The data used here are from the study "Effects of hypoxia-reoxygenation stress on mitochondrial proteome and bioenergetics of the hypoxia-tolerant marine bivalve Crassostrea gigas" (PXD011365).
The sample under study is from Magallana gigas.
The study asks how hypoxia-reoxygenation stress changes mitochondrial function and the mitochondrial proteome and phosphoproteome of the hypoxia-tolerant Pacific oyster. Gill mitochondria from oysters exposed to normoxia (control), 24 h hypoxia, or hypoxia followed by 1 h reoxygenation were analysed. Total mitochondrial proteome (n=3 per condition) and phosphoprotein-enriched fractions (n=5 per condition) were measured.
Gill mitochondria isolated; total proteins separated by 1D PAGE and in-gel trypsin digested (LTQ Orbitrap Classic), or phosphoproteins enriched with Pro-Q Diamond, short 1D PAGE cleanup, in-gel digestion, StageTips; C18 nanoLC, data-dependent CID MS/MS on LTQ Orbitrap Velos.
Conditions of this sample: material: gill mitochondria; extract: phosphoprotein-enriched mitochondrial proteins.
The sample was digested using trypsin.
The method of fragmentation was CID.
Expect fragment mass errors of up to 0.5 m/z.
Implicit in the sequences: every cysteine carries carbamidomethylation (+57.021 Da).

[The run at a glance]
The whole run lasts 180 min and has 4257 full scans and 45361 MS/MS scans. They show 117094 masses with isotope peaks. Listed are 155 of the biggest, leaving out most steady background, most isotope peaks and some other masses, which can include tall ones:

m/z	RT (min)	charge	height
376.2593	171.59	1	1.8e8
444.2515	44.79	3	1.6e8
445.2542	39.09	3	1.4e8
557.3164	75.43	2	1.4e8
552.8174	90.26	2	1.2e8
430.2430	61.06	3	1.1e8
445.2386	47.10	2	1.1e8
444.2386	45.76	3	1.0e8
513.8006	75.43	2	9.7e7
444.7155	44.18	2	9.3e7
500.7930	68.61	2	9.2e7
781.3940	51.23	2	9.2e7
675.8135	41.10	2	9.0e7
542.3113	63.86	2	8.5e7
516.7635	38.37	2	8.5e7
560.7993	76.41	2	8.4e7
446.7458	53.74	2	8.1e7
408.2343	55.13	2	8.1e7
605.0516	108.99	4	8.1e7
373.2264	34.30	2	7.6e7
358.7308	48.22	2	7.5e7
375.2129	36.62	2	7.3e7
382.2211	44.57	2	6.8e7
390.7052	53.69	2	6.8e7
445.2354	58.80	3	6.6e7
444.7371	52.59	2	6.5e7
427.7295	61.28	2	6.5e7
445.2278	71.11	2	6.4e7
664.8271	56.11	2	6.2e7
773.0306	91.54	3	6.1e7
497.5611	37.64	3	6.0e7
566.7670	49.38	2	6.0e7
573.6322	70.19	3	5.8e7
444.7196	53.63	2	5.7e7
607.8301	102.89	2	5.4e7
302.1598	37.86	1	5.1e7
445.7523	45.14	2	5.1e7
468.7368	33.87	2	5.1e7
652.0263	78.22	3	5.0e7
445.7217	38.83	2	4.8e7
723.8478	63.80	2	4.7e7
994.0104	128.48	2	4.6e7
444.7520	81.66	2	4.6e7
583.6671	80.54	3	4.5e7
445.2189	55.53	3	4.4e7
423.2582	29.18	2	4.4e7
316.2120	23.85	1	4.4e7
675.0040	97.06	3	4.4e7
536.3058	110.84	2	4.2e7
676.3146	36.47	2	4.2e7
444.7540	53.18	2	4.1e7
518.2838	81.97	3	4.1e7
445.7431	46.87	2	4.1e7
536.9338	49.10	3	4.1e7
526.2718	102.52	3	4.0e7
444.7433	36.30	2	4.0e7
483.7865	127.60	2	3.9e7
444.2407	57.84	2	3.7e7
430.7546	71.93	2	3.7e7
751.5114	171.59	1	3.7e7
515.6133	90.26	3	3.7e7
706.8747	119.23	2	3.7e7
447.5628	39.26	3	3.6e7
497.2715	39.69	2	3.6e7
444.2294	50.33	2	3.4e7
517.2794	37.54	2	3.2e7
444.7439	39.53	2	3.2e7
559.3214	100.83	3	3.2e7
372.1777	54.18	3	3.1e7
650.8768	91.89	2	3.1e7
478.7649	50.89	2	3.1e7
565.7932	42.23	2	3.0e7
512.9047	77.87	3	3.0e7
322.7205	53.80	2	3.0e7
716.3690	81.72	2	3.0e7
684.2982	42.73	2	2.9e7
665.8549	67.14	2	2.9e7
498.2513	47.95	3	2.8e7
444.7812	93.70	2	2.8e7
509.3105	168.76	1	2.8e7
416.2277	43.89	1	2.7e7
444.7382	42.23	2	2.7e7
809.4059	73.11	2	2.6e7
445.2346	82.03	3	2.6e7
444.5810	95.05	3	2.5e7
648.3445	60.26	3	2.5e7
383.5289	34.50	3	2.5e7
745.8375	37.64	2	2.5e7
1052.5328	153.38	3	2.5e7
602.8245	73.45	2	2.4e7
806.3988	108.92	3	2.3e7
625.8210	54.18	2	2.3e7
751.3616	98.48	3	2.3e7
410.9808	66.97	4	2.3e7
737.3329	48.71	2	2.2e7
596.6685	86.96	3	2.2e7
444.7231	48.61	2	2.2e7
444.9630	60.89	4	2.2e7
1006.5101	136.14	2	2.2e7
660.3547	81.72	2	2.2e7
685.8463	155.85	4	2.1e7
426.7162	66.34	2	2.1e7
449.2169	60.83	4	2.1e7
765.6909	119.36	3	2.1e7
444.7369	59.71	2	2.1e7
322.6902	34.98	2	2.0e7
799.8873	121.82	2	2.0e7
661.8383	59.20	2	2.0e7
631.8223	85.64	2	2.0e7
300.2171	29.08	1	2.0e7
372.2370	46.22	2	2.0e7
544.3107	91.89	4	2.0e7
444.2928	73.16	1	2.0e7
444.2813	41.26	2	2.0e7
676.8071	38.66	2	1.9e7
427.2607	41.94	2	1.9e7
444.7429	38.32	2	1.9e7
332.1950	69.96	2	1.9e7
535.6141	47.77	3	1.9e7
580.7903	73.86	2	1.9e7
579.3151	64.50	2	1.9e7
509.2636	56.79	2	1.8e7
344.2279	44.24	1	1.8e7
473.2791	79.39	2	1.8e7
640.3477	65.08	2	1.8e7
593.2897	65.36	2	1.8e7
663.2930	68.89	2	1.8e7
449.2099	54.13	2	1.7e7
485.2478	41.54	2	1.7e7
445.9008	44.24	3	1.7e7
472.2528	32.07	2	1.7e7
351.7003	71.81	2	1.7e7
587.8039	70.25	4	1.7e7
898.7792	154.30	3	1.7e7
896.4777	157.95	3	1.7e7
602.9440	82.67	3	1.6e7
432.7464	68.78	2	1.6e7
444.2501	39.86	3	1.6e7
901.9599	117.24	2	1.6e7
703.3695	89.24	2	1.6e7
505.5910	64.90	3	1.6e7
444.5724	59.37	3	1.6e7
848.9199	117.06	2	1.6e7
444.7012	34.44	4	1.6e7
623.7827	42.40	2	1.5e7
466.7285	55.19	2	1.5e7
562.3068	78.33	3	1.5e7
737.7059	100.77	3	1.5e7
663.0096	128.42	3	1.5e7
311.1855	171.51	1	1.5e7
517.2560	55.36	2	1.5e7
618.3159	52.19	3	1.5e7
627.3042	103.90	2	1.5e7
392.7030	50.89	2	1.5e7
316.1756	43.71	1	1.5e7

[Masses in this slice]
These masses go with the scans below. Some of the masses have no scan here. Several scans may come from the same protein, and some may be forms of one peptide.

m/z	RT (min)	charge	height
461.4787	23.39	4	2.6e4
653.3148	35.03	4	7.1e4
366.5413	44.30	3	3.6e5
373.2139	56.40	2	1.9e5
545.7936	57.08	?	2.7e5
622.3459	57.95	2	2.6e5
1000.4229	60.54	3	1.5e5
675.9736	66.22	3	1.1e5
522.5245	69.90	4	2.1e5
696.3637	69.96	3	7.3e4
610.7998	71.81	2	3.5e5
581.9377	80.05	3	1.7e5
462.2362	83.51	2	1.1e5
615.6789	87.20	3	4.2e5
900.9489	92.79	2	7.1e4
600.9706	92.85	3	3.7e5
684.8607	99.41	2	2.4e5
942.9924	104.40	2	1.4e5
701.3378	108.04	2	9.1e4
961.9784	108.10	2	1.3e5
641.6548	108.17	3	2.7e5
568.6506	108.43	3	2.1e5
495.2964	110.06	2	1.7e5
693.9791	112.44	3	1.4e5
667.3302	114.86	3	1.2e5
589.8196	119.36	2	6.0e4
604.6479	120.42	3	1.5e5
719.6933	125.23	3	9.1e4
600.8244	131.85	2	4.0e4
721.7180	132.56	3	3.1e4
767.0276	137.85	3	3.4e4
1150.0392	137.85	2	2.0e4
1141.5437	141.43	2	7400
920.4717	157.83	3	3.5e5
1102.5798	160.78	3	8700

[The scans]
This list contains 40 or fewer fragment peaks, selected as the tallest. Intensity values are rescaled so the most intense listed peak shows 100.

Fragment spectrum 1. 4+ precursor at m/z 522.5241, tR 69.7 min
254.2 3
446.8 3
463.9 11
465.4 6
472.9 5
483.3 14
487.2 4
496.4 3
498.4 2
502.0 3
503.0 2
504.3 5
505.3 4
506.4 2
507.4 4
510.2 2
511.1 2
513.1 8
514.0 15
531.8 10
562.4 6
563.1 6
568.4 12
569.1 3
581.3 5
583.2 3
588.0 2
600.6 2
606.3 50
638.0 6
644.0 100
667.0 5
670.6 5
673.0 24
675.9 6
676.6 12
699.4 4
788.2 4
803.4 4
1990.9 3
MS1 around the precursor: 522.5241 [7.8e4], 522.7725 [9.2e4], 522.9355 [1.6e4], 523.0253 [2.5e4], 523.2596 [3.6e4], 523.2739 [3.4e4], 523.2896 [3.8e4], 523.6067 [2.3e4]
Proposed peptide: ASLLQADSKNEELQIHYK
ID confidence: 0.95
What each peak is: 644.0 = b12^2+ or y16^3+; 606.3 = y15^3+; 673.0 = y17^3+; 568.4 = y14^3+; 463.9 = y11^3+; 513.1 = b5; 699.4 = b7; 788.2 = y13^2+; 254.2 = b3-H2O; 502.0 = y12^3+

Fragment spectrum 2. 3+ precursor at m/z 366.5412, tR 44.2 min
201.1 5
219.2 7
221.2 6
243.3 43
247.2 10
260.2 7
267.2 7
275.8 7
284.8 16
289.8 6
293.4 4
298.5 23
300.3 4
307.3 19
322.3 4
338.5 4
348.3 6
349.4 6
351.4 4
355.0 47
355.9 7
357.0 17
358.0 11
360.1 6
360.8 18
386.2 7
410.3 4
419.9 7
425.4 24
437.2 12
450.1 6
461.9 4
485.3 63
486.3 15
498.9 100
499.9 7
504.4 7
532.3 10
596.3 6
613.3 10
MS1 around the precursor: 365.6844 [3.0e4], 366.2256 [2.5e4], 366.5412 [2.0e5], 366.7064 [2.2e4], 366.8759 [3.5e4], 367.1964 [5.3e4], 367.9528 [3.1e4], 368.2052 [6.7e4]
Proposed peptide: TFHINPQIK
ID confidence: 0.99
What each peak is: 498.9 = y8^2+; 485.3 = y4; 243.3 = y4^2+; 425.4 = y7^2+; 307.3 = b5^2+; 360.8 = prec-H2O^3+; 357.0 = y6^2+; 486.3 = y4 13C; 613.3 = b5; 386.2 = b3; 260.2 = y2; 419.9 = b7^2+; 221.2 = a2; 300.3 = y5^2+

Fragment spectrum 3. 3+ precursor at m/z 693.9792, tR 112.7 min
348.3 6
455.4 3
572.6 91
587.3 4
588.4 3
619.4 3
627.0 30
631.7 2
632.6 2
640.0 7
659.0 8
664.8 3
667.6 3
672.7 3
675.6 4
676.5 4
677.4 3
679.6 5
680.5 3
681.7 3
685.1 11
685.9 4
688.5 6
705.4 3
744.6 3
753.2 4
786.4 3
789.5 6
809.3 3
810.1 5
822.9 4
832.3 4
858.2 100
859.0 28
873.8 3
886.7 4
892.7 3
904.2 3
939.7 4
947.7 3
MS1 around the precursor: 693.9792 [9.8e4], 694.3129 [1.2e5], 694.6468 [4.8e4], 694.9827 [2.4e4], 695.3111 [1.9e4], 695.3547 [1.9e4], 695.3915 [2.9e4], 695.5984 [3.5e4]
Proposed peptide: DSYPLEPPNYDGIFHCR
ID confidence: 0.99
What each peak is: 858.2 = y14^2+; 572.6 = y14^3+; 627.0 = y15^3+; 640.0 = y10^2+; 789.5 = y6; 705.4 = b6; 619.4 = y4

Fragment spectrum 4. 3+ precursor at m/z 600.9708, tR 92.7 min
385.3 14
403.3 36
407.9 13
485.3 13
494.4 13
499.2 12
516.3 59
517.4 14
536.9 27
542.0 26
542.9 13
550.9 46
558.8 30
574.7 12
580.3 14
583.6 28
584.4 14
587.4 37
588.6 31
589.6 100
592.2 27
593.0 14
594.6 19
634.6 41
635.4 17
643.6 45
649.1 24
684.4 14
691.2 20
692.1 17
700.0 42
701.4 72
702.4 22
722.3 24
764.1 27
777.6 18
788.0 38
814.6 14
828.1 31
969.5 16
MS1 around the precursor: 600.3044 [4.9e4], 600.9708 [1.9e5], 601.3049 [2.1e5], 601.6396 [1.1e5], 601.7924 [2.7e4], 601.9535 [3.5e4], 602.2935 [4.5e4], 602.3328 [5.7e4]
Proposed peptide: EKENLEDELNALQQK
ID confidence: 0.99
What each peak is: 701.4 = y6; 516.3 = y4; 550.9 = b9^2+; 643.6 = b11^2+; 700.0 = b12^2+; 634.6 = b11-H2O^2+; 587.4 = y5; 403.3 = y3; 828.1 = b14^2+; 764.1 = b13^2+; 542.0 = b9-H2O^2+; 702.4 = y6 13C; 594.6 = y10^2+; 969.5 = b8-H2O; 517.4 = y4 13C; 814.6 = y7; 684.4 = y6-NH3; 385.3 = y3-H2O; 485.3 = b8-H2O^2+; 407.9 = y7^2+; 494.4 = b8^2+

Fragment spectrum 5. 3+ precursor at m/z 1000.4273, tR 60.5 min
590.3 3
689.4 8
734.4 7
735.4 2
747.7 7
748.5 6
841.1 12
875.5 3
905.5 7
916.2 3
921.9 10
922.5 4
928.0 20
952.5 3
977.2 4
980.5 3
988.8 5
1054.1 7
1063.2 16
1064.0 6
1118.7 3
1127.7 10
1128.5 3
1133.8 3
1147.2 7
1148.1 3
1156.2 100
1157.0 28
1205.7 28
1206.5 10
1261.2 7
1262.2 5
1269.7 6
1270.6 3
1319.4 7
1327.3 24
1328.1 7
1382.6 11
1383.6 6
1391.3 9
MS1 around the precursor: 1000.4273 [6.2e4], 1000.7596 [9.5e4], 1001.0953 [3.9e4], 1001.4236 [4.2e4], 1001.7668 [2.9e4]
Proposed peptide: AFQDQVGEEGEEGEGSRDETDSGNIESK
ID confidence: 0.99
What each peak is: 1156.2 = y22^2+; 1205.7 = y23^2+ or b23^2+; 1327.3 = y25^2+; 928.0 = y26^3+; 1063.2 = y20^2+; 841.1 = y16^2+; 921.9 = y26-H2O^3+; 1127.7 = y21^2+; 1391.3 = y26^2+; 689.4 = b6; 905.5 = y17^2+; 734.4 = y7; 747.7 = y14^2+; 1269.7 = y24^2+; 875.5 = b8; 735.4 = y7 13C

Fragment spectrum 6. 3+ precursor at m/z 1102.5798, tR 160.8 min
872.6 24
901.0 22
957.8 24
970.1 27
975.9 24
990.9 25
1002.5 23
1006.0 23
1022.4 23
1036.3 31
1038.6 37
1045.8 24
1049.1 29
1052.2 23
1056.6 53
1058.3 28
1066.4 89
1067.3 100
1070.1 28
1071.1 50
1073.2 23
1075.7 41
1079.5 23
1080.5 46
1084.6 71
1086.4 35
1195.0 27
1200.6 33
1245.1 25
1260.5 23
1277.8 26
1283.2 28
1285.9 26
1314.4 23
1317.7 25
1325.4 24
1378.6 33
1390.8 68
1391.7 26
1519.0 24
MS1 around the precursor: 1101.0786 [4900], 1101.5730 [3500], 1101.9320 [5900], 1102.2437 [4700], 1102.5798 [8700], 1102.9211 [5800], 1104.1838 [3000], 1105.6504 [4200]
Proposed peptide: none found

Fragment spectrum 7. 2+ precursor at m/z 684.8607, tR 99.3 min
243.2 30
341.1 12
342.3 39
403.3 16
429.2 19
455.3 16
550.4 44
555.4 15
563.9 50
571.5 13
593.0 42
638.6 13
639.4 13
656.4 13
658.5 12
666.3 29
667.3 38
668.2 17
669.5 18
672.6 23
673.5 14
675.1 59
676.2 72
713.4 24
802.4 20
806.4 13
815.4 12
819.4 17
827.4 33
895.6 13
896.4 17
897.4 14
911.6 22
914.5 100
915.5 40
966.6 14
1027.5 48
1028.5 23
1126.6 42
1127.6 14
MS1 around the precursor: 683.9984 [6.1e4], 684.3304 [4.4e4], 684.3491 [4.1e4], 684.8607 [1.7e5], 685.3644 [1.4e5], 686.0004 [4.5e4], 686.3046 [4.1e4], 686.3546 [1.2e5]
Proposed peptide: LEVLSNYFQQK
ID confidence: 0.99
What each peak is: 914.5 = y7; 676.2 = prec-H2O^2+; 563.9 = y9^2+; 1027.5 = y8; 550.4 = y4; 1126.6 = y9; 915.5 = y7 13C; 342.3 = b3; 827.4 = y6; 243.2 = b2; 713.4 = y5; 1028.5 = y8 13C; 802.4 = b7-NH3; 819.4 = b7; 896.4 = y7-H2O; 455.3 = b4; 403.3 = y3; 1127.6 = y9 13C; 966.6 = b8; 656.4 = b6; 639.4 = b6-NH3

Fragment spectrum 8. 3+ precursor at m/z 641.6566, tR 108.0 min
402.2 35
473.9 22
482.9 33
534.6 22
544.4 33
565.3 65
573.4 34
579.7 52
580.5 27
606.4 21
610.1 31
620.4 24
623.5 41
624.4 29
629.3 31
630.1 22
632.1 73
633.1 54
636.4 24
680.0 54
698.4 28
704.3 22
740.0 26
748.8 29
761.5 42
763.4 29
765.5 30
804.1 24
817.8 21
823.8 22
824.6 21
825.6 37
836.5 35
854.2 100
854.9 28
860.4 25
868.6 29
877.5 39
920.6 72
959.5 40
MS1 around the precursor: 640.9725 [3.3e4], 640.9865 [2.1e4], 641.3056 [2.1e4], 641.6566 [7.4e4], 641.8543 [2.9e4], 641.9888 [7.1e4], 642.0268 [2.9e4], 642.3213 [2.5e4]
Proposed peptide: LYLEEDPVQAEAYINR
ID confidence: 0.99
What each peak is: 565.3 = y4; 680.0 = b12^2+; 579.7 = b10^2+; 761.5 = b13^2+; 959.5 = b8; 836.5 = y7; 402.2 = y3; 544.4 = b9^2+; 482.9 = y8^2+; 765.5 = y6; 763.4 = b6; 860.4 = b7; 636.4 = y5; 620.4 = a5; 823.8 = y14^2+; 473.9 = y8-H2O^2+; 817.8 = b14^2+

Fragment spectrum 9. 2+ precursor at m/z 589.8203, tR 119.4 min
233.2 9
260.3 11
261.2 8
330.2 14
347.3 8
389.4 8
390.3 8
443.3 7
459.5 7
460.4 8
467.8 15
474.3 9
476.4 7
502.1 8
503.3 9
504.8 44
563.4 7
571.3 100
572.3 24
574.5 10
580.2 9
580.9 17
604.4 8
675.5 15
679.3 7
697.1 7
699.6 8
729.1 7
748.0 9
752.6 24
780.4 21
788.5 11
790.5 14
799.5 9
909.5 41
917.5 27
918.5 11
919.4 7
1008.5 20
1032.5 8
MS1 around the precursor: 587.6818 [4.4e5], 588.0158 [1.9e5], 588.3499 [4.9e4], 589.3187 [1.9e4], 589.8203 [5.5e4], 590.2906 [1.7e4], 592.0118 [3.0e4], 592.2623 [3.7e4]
Proposed peptide: GLVEDYLELK
ID confidence: 0.99
What each peak is: 504.8 = y8^2+; 909.5 = y7; 780.4 = y6; 1008.5 = y8; 580.9 = prec-H2O^2+; 790.5 = b7; 260.3 = y2; 1032.5 = b9; 389.4 = y3; 919.4 = b8

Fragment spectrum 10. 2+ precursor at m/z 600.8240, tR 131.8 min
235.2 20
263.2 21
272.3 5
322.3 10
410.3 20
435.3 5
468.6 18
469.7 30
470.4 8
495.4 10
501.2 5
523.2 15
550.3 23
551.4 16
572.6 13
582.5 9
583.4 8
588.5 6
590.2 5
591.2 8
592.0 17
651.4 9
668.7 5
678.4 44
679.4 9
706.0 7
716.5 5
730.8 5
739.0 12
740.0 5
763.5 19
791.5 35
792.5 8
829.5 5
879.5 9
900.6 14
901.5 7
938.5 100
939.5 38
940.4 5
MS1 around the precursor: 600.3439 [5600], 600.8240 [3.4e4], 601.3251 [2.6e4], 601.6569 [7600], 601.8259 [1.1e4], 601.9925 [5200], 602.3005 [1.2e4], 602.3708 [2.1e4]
Proposed peptide: VYFIQDIFR
ID confidence: 0.99
What each peak is: 938.5 = y7; 678.4 = y5; 939.5 = y7 13C; 791.5 = y6; 550.3 = y4; 263.2 = b2; 235.2 = a2; 410.3 = b3; 592.0 = prec-H2O^2+; 523.2 = b4; 495.4 = a4; 322.3 = y2; 679.4 = y5 13C; 651.4 = b5; 879.5 = b7; 792.5 = y6 13C; 435.3 = y3

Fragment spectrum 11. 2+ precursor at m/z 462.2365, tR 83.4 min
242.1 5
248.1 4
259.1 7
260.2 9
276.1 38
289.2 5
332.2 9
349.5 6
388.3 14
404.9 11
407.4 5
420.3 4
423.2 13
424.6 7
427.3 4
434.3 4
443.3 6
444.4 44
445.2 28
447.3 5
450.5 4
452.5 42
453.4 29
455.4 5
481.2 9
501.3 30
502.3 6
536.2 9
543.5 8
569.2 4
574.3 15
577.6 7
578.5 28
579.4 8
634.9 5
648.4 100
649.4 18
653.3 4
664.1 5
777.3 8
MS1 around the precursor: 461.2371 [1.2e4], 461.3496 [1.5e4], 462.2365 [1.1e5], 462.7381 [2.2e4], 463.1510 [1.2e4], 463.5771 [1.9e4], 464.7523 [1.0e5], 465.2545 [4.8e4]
Proposed peptide: DCFLQLK
ID confidence: 0.99
What each peak is: 648.4 = y5; 276.1 = b2; 501.3 = y4; 649.4 = y5 13C; 388.3 = y3; 423.2 = b3; 404.9 = y6^2+ or b3-H2O; 260.2 = y2; 536.2 = b4; 777.3 = b6; 502.3 = y4 13C; 242.1 = y2-H2O; 664.1 = b5; 248.1 = a2

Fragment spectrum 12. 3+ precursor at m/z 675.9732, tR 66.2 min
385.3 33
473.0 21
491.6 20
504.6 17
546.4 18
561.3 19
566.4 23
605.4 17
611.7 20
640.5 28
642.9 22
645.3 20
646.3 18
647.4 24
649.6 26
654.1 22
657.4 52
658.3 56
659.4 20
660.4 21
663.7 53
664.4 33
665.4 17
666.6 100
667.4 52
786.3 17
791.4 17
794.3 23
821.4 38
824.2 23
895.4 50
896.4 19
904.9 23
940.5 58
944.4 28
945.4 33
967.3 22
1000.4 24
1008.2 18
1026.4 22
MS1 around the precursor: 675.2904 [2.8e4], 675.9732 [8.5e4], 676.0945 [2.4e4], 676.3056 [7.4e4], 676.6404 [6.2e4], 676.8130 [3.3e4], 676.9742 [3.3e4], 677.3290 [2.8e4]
Proposed peptide: KIDSNEVTIMTCDGEDAK
ID confidence: 0.90
What each peak is: 940.5 = b17^2+; 895.4 = y8; 1000.4 = b9; 794.3 = y7; 904.9 = b16^2+; 566.4 = b10^2+; 1026.4 = y9; 896.4 = y8 13C; 786.3 = b7

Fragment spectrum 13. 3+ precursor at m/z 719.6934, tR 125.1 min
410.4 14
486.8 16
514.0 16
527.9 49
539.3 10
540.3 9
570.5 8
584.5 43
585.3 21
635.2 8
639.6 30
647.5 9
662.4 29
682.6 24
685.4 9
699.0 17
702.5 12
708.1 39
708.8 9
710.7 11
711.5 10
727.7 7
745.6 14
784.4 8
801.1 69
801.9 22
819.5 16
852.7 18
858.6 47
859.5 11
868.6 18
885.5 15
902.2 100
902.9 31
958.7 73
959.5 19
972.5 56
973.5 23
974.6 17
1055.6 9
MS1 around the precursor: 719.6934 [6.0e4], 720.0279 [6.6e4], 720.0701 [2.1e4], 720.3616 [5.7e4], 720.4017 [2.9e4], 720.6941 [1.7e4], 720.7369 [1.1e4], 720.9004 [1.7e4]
Proposed peptide: QLLSDFCAHLPNLEDSVAK
ID confidence: 0.99
What each peak is: 902.2 = y16^2+; 958.7 = y17^2+; 801.1 = y14^2+; 972.5 = y9; 527.9 = b9-H2O^2+; 858.6 = y15^2+; 584.5 = b10-H2O^2+; 639.6 = y17^3+; 973.5 = y9 13C; 868.6 = b15-H2O^2+; 699.0 = b12^2+; 486.8 = y9^2+; 539.3 = b5-H2O; 647.5 = y12^2+; 727.7 = y13^2+

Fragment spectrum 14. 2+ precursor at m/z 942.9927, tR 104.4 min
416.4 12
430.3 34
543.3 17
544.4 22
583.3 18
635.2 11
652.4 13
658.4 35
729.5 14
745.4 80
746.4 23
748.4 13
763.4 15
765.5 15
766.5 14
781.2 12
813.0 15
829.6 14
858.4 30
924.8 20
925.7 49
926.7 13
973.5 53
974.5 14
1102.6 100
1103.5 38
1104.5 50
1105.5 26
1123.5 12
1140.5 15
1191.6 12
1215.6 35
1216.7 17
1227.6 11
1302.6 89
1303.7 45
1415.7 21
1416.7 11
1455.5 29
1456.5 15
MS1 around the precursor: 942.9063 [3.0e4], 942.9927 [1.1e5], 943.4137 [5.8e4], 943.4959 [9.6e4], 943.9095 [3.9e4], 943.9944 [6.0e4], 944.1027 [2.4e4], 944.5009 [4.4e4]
Proposed peptide: LNNQLSIEDLSNQIQR
ID confidence: 0.99
What each peak is: 1102.6 = y9; 1302.6 = y11; 745.4 = y6; 973.5 = y8; 1303.7 = y11 13C; 1103.5 = y9 13C; 658.4 = y5; 1215.6 = y10; 858.4 = y7; 746.4 = y6 13C; 544.4 = y4; 1415.7 = y12; 583.3 = b5; 1216.7 = y10 13C; 763.4 = y13-H2O^2+; 765.5 = b7-H2O; 1140.5 = b10; 974.5 = y8 13C; 829.6 = y14^2+; 652.4 = b6-H2O; 416.4 = y3; 1123.5 = b10-NH3; 1416.7 = y12 13C; 1227.6 = b11

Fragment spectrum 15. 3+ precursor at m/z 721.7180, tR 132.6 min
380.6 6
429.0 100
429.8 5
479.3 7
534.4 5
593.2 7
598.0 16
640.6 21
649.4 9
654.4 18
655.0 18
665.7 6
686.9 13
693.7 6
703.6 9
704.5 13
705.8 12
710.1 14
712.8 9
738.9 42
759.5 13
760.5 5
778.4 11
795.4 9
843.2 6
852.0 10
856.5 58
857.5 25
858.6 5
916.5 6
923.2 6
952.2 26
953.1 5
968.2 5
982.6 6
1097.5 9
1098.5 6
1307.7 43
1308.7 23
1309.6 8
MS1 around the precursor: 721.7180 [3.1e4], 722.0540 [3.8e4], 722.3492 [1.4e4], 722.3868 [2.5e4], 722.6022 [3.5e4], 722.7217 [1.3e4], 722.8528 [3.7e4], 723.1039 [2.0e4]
Proposed peptide: FLADDVHAIDPLPPFPASIK
ID confidence: 0.90
What each peak is: 429.0 = y8^2+; 856.5 = y8; 1307.7 = b12; 952.2 = y18^2+; 857.5 = y8 13C; 1308.7 = b12 13C; 654.4 = b12^2+; 598.0 = b11^2+; 759.5 = y7; 1097.5 = b10; 982.6 = b9; 1098.5 = b10 13C; 916.5 = y17^2+; 380.6 = y7^2+; 760.5 = y7 13C

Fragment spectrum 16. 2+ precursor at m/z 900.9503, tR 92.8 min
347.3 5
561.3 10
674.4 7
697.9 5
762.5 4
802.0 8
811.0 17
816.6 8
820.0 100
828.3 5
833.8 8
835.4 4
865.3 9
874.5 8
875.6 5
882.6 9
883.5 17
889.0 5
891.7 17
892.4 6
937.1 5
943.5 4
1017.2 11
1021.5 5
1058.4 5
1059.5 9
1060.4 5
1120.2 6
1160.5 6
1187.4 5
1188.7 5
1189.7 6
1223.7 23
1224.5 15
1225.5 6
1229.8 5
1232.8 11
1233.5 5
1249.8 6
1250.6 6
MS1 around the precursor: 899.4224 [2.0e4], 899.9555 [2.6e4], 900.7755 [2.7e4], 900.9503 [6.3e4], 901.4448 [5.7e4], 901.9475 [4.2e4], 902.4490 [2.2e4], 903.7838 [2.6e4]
Proposed peptide: EKENLEDELNALQQK
ID confidence: 0.90
What each peak is: 891.7 = prec-H2O^2+; 1187.4 = y10; 1058.4 = y9; 943.5 = y8

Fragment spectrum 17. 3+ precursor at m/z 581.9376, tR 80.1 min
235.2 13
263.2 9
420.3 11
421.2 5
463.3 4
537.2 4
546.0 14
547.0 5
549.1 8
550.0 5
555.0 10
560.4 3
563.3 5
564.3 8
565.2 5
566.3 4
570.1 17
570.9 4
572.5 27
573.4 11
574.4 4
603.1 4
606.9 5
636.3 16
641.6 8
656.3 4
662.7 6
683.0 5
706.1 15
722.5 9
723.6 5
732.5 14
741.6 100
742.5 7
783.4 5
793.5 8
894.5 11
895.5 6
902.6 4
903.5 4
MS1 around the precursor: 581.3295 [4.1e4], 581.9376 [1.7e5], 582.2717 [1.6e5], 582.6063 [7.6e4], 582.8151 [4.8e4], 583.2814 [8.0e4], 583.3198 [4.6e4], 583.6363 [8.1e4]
Proposed peptide: EFADKPCLFSEGTSR
ID confidence: 0.90
What each peak is: 741.6 = b13^2+; 636.3 = y6; 546.0 = b9-H2O^2+; 420.3 = y4; 555.0 = b9^2+; 549.1 = y5; 641.6 = y11^2+; 783.4 = y7; 563.3 = a5; 463.3 = b4

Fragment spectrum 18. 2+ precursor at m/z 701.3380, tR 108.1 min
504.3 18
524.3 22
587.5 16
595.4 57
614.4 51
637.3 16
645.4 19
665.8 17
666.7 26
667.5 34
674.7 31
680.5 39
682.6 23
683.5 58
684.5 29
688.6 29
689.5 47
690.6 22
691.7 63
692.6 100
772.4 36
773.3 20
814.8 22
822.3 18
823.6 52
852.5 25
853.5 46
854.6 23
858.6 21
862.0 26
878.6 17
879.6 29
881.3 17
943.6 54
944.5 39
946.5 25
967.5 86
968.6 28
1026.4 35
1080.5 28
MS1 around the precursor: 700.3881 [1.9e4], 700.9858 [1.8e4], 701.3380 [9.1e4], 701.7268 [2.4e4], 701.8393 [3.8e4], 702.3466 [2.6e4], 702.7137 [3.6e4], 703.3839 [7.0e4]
Proposed peptide: SSFINWYVEEK
ID confidence: 0.99
What each peak is: 692.6 = prec-H2O^2+; 967.5 = y7; 614.4 = y9^2+; 853.5 = y6; 667.5 = y5; 968.6 = y7 13C; 1080.5 = y8; 854.6 = y6 13C; 504.3 = y4

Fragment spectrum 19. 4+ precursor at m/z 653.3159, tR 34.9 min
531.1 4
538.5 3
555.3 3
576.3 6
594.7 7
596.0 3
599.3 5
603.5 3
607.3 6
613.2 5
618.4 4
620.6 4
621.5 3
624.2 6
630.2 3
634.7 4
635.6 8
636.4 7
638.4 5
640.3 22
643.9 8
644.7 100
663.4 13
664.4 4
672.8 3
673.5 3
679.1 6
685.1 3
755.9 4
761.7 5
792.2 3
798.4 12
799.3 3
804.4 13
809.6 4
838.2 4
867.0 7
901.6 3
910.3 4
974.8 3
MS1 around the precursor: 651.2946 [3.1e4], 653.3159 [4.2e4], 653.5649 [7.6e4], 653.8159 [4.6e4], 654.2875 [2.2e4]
Proposed peptide: VTQTEGKDSEDVKVTDSQSSDNIK
ID confidence: 0.99
What each peak is: 804.4 = y22^3+; 663.4 = y6; 576.3 = y5; 664.4 = y6 13C

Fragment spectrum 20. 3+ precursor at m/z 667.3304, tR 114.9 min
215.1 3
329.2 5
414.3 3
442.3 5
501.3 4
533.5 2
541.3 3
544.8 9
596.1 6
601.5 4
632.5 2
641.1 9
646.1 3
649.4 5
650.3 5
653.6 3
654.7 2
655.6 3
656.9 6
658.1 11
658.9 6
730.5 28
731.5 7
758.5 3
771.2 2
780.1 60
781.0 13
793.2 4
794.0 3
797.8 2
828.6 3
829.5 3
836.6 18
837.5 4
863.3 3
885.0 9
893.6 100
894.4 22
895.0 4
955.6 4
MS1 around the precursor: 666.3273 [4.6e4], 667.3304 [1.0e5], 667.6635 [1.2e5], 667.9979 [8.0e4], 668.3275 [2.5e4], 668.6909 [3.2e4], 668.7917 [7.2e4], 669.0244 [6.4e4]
Proposed peptide: TLNIVEELSNDHSEIMR
ID confidence: 0.90
What each peak is: 893.6 = y15^2+; 780.1 = y13^2+; 730.5 = y12^2+; 836.6 = y14^2+; 544.8 = y9^2+; 442.3 = b4; 329.2 = b3; 501.3 = y8^2+; 601.5 = y10^2+; 541.3 = b5; 215.1 = b2

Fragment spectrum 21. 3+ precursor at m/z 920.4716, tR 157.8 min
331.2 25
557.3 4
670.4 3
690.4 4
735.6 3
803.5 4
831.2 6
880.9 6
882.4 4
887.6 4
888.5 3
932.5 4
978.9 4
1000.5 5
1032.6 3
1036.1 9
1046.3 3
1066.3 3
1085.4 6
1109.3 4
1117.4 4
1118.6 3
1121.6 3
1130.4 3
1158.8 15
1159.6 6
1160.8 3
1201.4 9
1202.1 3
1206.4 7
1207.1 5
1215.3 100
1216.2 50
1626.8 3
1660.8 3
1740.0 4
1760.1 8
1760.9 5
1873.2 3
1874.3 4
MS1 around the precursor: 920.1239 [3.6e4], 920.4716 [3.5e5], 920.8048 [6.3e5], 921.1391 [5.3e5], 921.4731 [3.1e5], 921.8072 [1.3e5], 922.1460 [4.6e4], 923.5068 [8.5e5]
Proposed peptide: ADLYQVLENASDDILVLQEEGIPSK
ID confidence: 0.90
What each peak is: 1215.3 = b22^2+; 331.2 = y3; 1158.8 = b21^2+; 1760.1 = b16; 1206.4 = b22-H2O^2+; 831.2 = b15^2+; 1085.4 = y20^2+; 1760.9 = b16 13C; 1000.5 = y9; 690.4 = b6; 978.9 = y18^2+; 1874.3 = b17 13C; 932.5 = b8; 803.5 = b7; 887.6 = y8; 1130.4 = b20^2+; 1873.2 = b17; 1660.8 = b15

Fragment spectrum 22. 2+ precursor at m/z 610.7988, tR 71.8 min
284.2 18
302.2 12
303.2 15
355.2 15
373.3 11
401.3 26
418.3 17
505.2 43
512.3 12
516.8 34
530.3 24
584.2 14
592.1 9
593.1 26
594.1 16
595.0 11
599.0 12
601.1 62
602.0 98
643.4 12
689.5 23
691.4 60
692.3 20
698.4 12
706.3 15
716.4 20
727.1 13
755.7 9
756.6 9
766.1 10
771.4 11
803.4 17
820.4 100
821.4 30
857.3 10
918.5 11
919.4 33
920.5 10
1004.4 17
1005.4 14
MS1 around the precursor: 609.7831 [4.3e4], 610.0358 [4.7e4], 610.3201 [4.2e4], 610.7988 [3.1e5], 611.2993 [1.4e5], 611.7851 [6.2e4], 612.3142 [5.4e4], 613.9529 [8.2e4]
Proposed peptide: STLVEWSDQR
ID confidence: 0.99
What each peak is: 820.4 = y6; 602.0 = prec-H2O^2+; 691.4 = y5; 505.2 = y4; 516.8 = y8^2+; 919.4 = y7; 821.4 = y6 13C; 401.3 = b4; 530.3 = b5; 716.4 = b6; 692.3 = y5 13C; 284.2 = b3-H2O; 803.4 = b7; 418.3 = y3; 303.2 = y2; 512.3 = b5-H2O; 698.4 = b6-H2O; 302.2 = b3; 918.5 = b8; 373.3 = a4; 920.5 = y7 13C

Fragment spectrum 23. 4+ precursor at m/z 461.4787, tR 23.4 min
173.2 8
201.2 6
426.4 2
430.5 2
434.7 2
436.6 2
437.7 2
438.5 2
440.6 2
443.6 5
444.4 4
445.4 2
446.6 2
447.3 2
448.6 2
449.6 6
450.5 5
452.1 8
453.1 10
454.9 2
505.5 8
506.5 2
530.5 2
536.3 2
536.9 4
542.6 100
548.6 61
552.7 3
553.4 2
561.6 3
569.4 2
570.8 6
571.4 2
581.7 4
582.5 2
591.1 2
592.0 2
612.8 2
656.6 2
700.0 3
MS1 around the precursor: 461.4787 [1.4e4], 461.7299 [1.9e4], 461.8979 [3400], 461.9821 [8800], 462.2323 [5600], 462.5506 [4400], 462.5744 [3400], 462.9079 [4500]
Proposed peptide: TVEDSSSQIHVNKENR
ID confidence: 0.99
What each peak is: 542.6 = b10^2+; 548.6 = y14^3+; 505.5 = y8^2+ or y13^3+; 173.2 = a2; 201.2 = b2; 700.0 = y12^2+; 569.4 = y9^2+

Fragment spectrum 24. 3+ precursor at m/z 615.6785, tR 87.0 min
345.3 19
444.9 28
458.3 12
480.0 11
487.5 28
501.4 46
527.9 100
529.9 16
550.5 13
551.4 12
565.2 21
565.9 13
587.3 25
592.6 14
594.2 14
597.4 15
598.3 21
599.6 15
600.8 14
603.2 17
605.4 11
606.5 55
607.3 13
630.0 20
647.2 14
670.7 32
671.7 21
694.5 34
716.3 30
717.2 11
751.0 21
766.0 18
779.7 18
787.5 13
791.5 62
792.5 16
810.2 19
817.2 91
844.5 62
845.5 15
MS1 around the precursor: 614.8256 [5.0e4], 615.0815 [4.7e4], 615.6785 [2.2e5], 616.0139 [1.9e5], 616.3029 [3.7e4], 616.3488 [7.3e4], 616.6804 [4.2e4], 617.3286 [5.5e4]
Proposed peptide: IVLEHAQPLGAEEIGLR
ID confidence: 0.99
What each peak is: 527.9 = y10^2+; 817.2 = y15^2+; 791.5 = b7; 844.5 = y8; 501.4 = b9^2+; 694.5 = b13^2+; 716.3 = y6; 444.9 = b8^2+; 587.3 = y5; 751.0 = b14^2+; 630.0 = b12^2+; 345.3 = y3; 779.7 = b15^2+; 792.5 = b7 13C; 529.9 = b10^2+; 845.5 = y8 13C; 787.5 = y7; 458.3 = y4; 717.2 = y6 13C

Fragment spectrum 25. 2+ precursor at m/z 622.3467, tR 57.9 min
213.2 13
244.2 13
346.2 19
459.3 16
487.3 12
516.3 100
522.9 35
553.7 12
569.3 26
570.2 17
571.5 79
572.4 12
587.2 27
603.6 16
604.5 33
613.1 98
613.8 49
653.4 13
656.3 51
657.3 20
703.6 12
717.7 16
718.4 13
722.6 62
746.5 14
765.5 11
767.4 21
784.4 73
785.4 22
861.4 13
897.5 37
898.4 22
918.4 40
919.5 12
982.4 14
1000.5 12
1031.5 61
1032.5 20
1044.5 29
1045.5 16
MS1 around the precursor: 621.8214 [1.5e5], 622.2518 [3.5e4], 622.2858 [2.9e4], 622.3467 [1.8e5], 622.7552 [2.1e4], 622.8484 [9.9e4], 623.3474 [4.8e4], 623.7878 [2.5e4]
Proposed peptide: LVLGDSTAGSVPK
ID confidence: 0.99
What each peak is: 516.3 = y11^2+; 613.1 = prec-H2O^2+; 1031.5 = y11; 918.4 = y10; 1032.5 = y11 13C; 982.4 = b11-H2O; 746.5 = y8; 244.2 = y2; 861.4 = y9; 213.2 = b2; 1000.5 = b11; 919.5 = y10 13C; 487.3 = y5

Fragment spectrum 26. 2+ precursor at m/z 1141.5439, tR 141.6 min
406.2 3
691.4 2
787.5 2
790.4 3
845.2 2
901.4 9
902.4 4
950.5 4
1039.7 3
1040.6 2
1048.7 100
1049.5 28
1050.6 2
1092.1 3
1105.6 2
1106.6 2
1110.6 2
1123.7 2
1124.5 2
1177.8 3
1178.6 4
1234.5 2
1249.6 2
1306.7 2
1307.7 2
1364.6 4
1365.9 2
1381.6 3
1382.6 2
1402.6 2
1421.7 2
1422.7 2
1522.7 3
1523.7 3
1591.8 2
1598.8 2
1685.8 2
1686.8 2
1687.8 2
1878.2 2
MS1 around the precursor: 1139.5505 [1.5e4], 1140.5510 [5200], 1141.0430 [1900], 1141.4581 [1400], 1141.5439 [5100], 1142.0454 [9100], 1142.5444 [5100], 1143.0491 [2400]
Proposed peptide: VSPGQQYTDEEFPLWVAMGK
ID confidence: 0.99
What each peak is: 1048.7 = y9 or y18^2+; 901.4 = y8; 902.4 = y8 13C; 1364.6 = b12-NH3; 1522.7 = y13; 406.2 = y4; 1092.1 = y19^2+; 1523.7 = y13 13C; 1381.6 = b12; 1177.8 = y10; 1382.6 = b12 13C; 1234.5 = b11; 1306.7 = y11; 1591.8 = b14; 1686.8 = y14 13C; 1421.7 = y12; 691.4 = y6; 1685.8 = y14

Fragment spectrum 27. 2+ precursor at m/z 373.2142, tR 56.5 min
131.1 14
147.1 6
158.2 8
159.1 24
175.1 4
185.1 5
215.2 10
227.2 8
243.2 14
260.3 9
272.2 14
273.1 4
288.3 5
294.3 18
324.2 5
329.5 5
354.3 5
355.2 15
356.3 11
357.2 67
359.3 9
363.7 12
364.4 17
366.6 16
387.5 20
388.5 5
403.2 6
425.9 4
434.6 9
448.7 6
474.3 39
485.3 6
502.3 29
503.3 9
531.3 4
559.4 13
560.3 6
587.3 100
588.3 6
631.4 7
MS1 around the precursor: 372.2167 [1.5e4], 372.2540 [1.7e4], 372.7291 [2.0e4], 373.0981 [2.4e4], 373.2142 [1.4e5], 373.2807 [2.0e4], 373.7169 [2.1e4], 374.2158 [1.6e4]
Proposed peptide: SALDALR
ID confidence: 0.95
What each peak is: 587.3 = y5; 474.3 = y4; 159.1 = b2; 294.3 = y5^2+; 364.4 = prec-H2O^2+; 131.1 = a2; 272.2 = b3; 359.3 = y3; 158.2 = y1-NH3; 588.3 = y5 13C; 288.3 = y2; 175.1 = y1

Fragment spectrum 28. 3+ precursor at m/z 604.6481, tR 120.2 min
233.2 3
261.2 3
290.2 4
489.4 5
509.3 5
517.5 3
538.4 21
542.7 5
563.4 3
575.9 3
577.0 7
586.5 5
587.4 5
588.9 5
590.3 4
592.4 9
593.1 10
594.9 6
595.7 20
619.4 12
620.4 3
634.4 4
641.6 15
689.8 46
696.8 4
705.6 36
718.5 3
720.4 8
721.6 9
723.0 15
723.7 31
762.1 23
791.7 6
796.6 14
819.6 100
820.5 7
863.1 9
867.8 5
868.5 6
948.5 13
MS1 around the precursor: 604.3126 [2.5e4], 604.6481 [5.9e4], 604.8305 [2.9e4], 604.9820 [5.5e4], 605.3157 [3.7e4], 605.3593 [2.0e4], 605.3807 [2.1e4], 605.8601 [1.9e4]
Proposed peptide: SSDLQEFAALLQPHQK
ID confidence: 0.90
What each peak is: 819.6 = y14^2+; 705.6 = y12^2+; 762.1 = y13^2+; 641.6 = y11^2+; 619.4 = y5-H2O; 863.1 = y15^2+; 577.0 = y10^2+; 509.3 = y4; 290.2 = b3

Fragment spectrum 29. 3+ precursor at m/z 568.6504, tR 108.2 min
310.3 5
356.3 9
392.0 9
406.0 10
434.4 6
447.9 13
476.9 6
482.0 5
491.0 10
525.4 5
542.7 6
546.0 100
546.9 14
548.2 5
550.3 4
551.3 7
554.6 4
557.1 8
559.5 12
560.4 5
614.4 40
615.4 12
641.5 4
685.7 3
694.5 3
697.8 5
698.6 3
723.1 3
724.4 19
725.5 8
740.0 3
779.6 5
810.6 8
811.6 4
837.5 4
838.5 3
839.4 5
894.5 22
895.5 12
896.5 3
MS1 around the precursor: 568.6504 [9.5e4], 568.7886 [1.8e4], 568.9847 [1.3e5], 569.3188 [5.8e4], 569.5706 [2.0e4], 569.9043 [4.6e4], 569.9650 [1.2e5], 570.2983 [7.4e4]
Proposed peptide: LKGESVPVGIDWLYK
ID confidence: 0.99
What each peak is: 546.0 = y9^2+; 614.4 = b6; 894.5 = y7; 724.4 = y5; 447.9 = y7^2+; 615.4 = b6 13C; 895.5 = y7 13C; 406.0 = b8^2+; 491.0 = b10^2+; 356.3 = b7^2+; 725.5 = y5 13C; 810.6 = b8; 434.4 = b9^2+; 310.3 = y2; 779.6 = b14^2+; 837.5 = y6; 641.5 = b12^2+; 811.6 = b8 13C

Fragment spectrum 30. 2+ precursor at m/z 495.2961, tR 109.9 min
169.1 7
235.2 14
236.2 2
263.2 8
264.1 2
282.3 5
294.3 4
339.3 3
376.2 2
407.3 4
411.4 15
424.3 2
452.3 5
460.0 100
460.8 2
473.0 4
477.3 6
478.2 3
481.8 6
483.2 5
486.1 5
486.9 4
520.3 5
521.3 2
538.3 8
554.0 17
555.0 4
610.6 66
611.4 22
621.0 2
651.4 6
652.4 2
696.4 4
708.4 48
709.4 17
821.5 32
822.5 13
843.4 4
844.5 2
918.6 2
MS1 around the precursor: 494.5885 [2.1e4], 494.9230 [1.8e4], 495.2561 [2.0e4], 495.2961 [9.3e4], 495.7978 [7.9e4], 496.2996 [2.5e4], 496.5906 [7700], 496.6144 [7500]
Proposed peptide: APIGLMLFK
ID confidence: 0.99
What each peak is: 460.0 = y8^2+; 708.4 = y6; 821.5 = y7; 709.4 = y6 13C; 411.4 = y7^2+; 822.5 = y7 13C; 538.3 = y4; 169.1 = b2; 651.4 = y5; 282.3 = b3; 520.3 = y4-H2O; 452.3 = b5; 843.4 = b8; 696.4 = b7; 294.3 = y2; 407.3 = y3; 339.3 = b4; 652.4 = y5 13C; 918.6 = y8; 844.5 = b8 13C; 424.3 = a5

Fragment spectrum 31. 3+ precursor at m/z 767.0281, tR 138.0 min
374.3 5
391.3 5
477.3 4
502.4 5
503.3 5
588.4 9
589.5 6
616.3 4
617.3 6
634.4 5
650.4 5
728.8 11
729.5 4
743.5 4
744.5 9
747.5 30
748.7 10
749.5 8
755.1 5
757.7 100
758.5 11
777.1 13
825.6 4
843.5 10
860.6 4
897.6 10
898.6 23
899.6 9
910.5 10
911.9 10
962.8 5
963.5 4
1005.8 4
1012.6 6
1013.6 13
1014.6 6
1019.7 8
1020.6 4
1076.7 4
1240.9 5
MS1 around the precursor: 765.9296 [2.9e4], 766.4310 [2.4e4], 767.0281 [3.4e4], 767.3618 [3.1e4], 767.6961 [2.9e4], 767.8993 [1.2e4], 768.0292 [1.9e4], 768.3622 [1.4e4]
Proposed peptide: FIDTPGLVDGDMQYPFDVNR
ID confidence: 0.99
What each peak is: 747.5 = y6; 777.1 = b14^2+; 728.8 = y12^2+; 748.7 = y6 13C; 910.5 = y7; 911.9 = y16^2+; 843.5 = b8; 744.5 = b7; 1019.7 = y18^2+; 962.8 = y17^2+; 650.4 = y5; 374.3 = y6^2+; 1076.7 = y19^2+; 477.3 = b4

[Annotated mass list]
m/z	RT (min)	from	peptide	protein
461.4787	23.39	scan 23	TVEDSSSQIHVNKENR	SH3 domain-containing protein (A0A8W8I9T0)
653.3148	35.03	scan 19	VTQTEGKDSEDVKVTDSQSSDNIK	SH3 domain-containing protein (A0A8W8I9T0)
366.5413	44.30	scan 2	TFHINPQIK	Calpain catalytic domain-containing protein (A0A8W8M7F7)
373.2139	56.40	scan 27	SALDALR	Uncharacterized protein (A0A8W8IF89)
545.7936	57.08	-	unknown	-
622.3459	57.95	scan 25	LVLGDSTAGSVPK	Gephyrin (A0A8W8IEA8)
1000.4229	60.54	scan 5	AFQDQVGEEGEEGEGSRDETDSGNIESK	SH3 domain-containing protein (A0A8W8I9T0)
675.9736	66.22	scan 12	KIDSNEVTIMTCDGEDAK	Calpain catalytic domain-containing protein (A0A8W8M7F7)
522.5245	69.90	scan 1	ASLLQADSKNEELQIHYK	COP9 signalosome complex subunit 4 (K1R3V8)
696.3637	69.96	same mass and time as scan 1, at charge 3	ASLLQADSKNEELQIHYK	COP9 signalosome complex subunit 4 (K1R3V8)
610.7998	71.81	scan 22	STLVEWSDQR	molybdopterin molybdotransferase (K1QYH1)
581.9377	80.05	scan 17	EFADKPCLFSEGTSR	a variant or close relative of Calpain catalytic domain-containing protein (A0A8W8M7F7)
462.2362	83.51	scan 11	DCFLQLK	SH3 domain-containing protein (A0A8W8I9T0)
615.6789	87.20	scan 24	IVLEHAQPLGAEEIGLR	Gephyrin (A0A8W8IEA8)
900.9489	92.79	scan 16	EKENLEDELNALQQK	SH3 domain-containing protein (A0A8W8I9T0)
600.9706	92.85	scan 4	EKENLEDELNALQQK	SH3 domain-containing protein (A0A8W8I9T0)
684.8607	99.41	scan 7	LEVLSNYFQQK	SH3 domain-containing protein (A0A8W8I9T0)
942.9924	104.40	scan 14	LNNQLSIEDLSNQIQR	non-specific serine/threonine protein kinase (A0A8W8IFC9)
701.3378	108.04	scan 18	SSFINWYVEEK	Dynamin N-terminal domain-containing protein (A0A8W8K206)
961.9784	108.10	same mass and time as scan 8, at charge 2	LYLEEDPVQAEAYINR	COP9 signalosome complex subunit 4 (K1R3V8)
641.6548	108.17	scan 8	LYLEEDPVQAEAYINR	COP9 signalosome complex subunit 4 (K1R3V8)
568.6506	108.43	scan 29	LKGESVPVGIDWLYK	Calpain catalytic domain-containing protein (A0A8W8M7F7)
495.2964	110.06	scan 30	APIGLMLFK	Calpain catalytic domain-containing protein (A0A8W8M7F7)
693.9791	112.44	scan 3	DSYPLEPPNYDGIFHCR	Calpain catalytic domain-containing protein (A0A8W8M7F7)
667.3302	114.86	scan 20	TLNIVEELSNDHSEIMR	Dynamin N-terminal domain-containing protein (A0A8W8K206)
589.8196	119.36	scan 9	GLVEDYLELK	Uncharacterized protein (A0A8W8IF89)
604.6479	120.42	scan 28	SSDLQEFAALLQPHQK	COP9 signalosome complex subunit 4 (K1R3V8)
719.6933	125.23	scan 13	QLLSDFCAHLPNLEDSVAK	COP9 signalosome complex subunit 4 (K1R3V8)
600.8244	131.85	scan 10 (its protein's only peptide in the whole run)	VYFIQDIFR	Uncharacterized protein (A0A8W8MUD6) (rests on one peptide)
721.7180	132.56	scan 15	FLADDVHAIDPLPPFPASIK	Gephyrin (A0A8W8IEA8)
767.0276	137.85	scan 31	FIDTPGLVDGDMQYPFDVNR	Dynamin N-terminal domain-containing protein (A0A8W8K206)
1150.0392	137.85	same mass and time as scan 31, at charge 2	FIDTPGLVDGDMQYPFDVNR	Dynamin N-terminal domain-containing protein (A0A8W8K206)
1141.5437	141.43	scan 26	VSPGQQYTDEEFPLWVAMGK	Calpain catalytic domain-containing protein (A0A8W8M7F7)
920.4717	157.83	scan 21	ADLYQVLENASDDILVLQEEGIPSK	Calpain catalytic domain-containing protein (A0A8W8M7F7) (or a close relative)
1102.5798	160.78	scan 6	unknown	-

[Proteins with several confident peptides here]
- Scans 1, 8, 13 and 28: 4 peptides of COP9 signalosome complex subunit 4 (CGI_10019314, K1R3V8, Magallana gigas). These scans cover residues 67-85, 157-190 and 277-292 of its 410 residues.
- Scans 2, 3, 12, 17, 21, 26, 29 and 30: 8 peptides of Calpain catalytic domain-containing protein (A0A8W8M7F7, Magallana gigas) or of its close relatives.
- Scans 4, 5, 7, 11, 16, 19 and 23: 6 peptides of SH3 domain-containing protein (A0A8W8I9T0, Magallana gigas). These scans cover residues 209-232, 271-286, 1148-1162, 1329-1363 and 1433-1443 of its 1755 residues.
- Scans 9 and 27: 2 peptides of Uncharacterized protein (A0A8W8IF89, Magallana gigas). These scans cover residues 427-436 and 659-665 of its 974 residues.
- Scans 15, 24 and 25: 3 peptides of Gephyrin (A0A8W8IEA8, Magallana gigas). These scans cover residues 10-26, 32-51 and 66-78 of its 411 residues.
- Scans 18, 20 and 31: 3 peptides of Dynamin N-terminal domain-containing protein (A0A8W8K206, Magallana gigas). These scans cover residues 71-81, 148-167 and 194-210 of its 448 residues.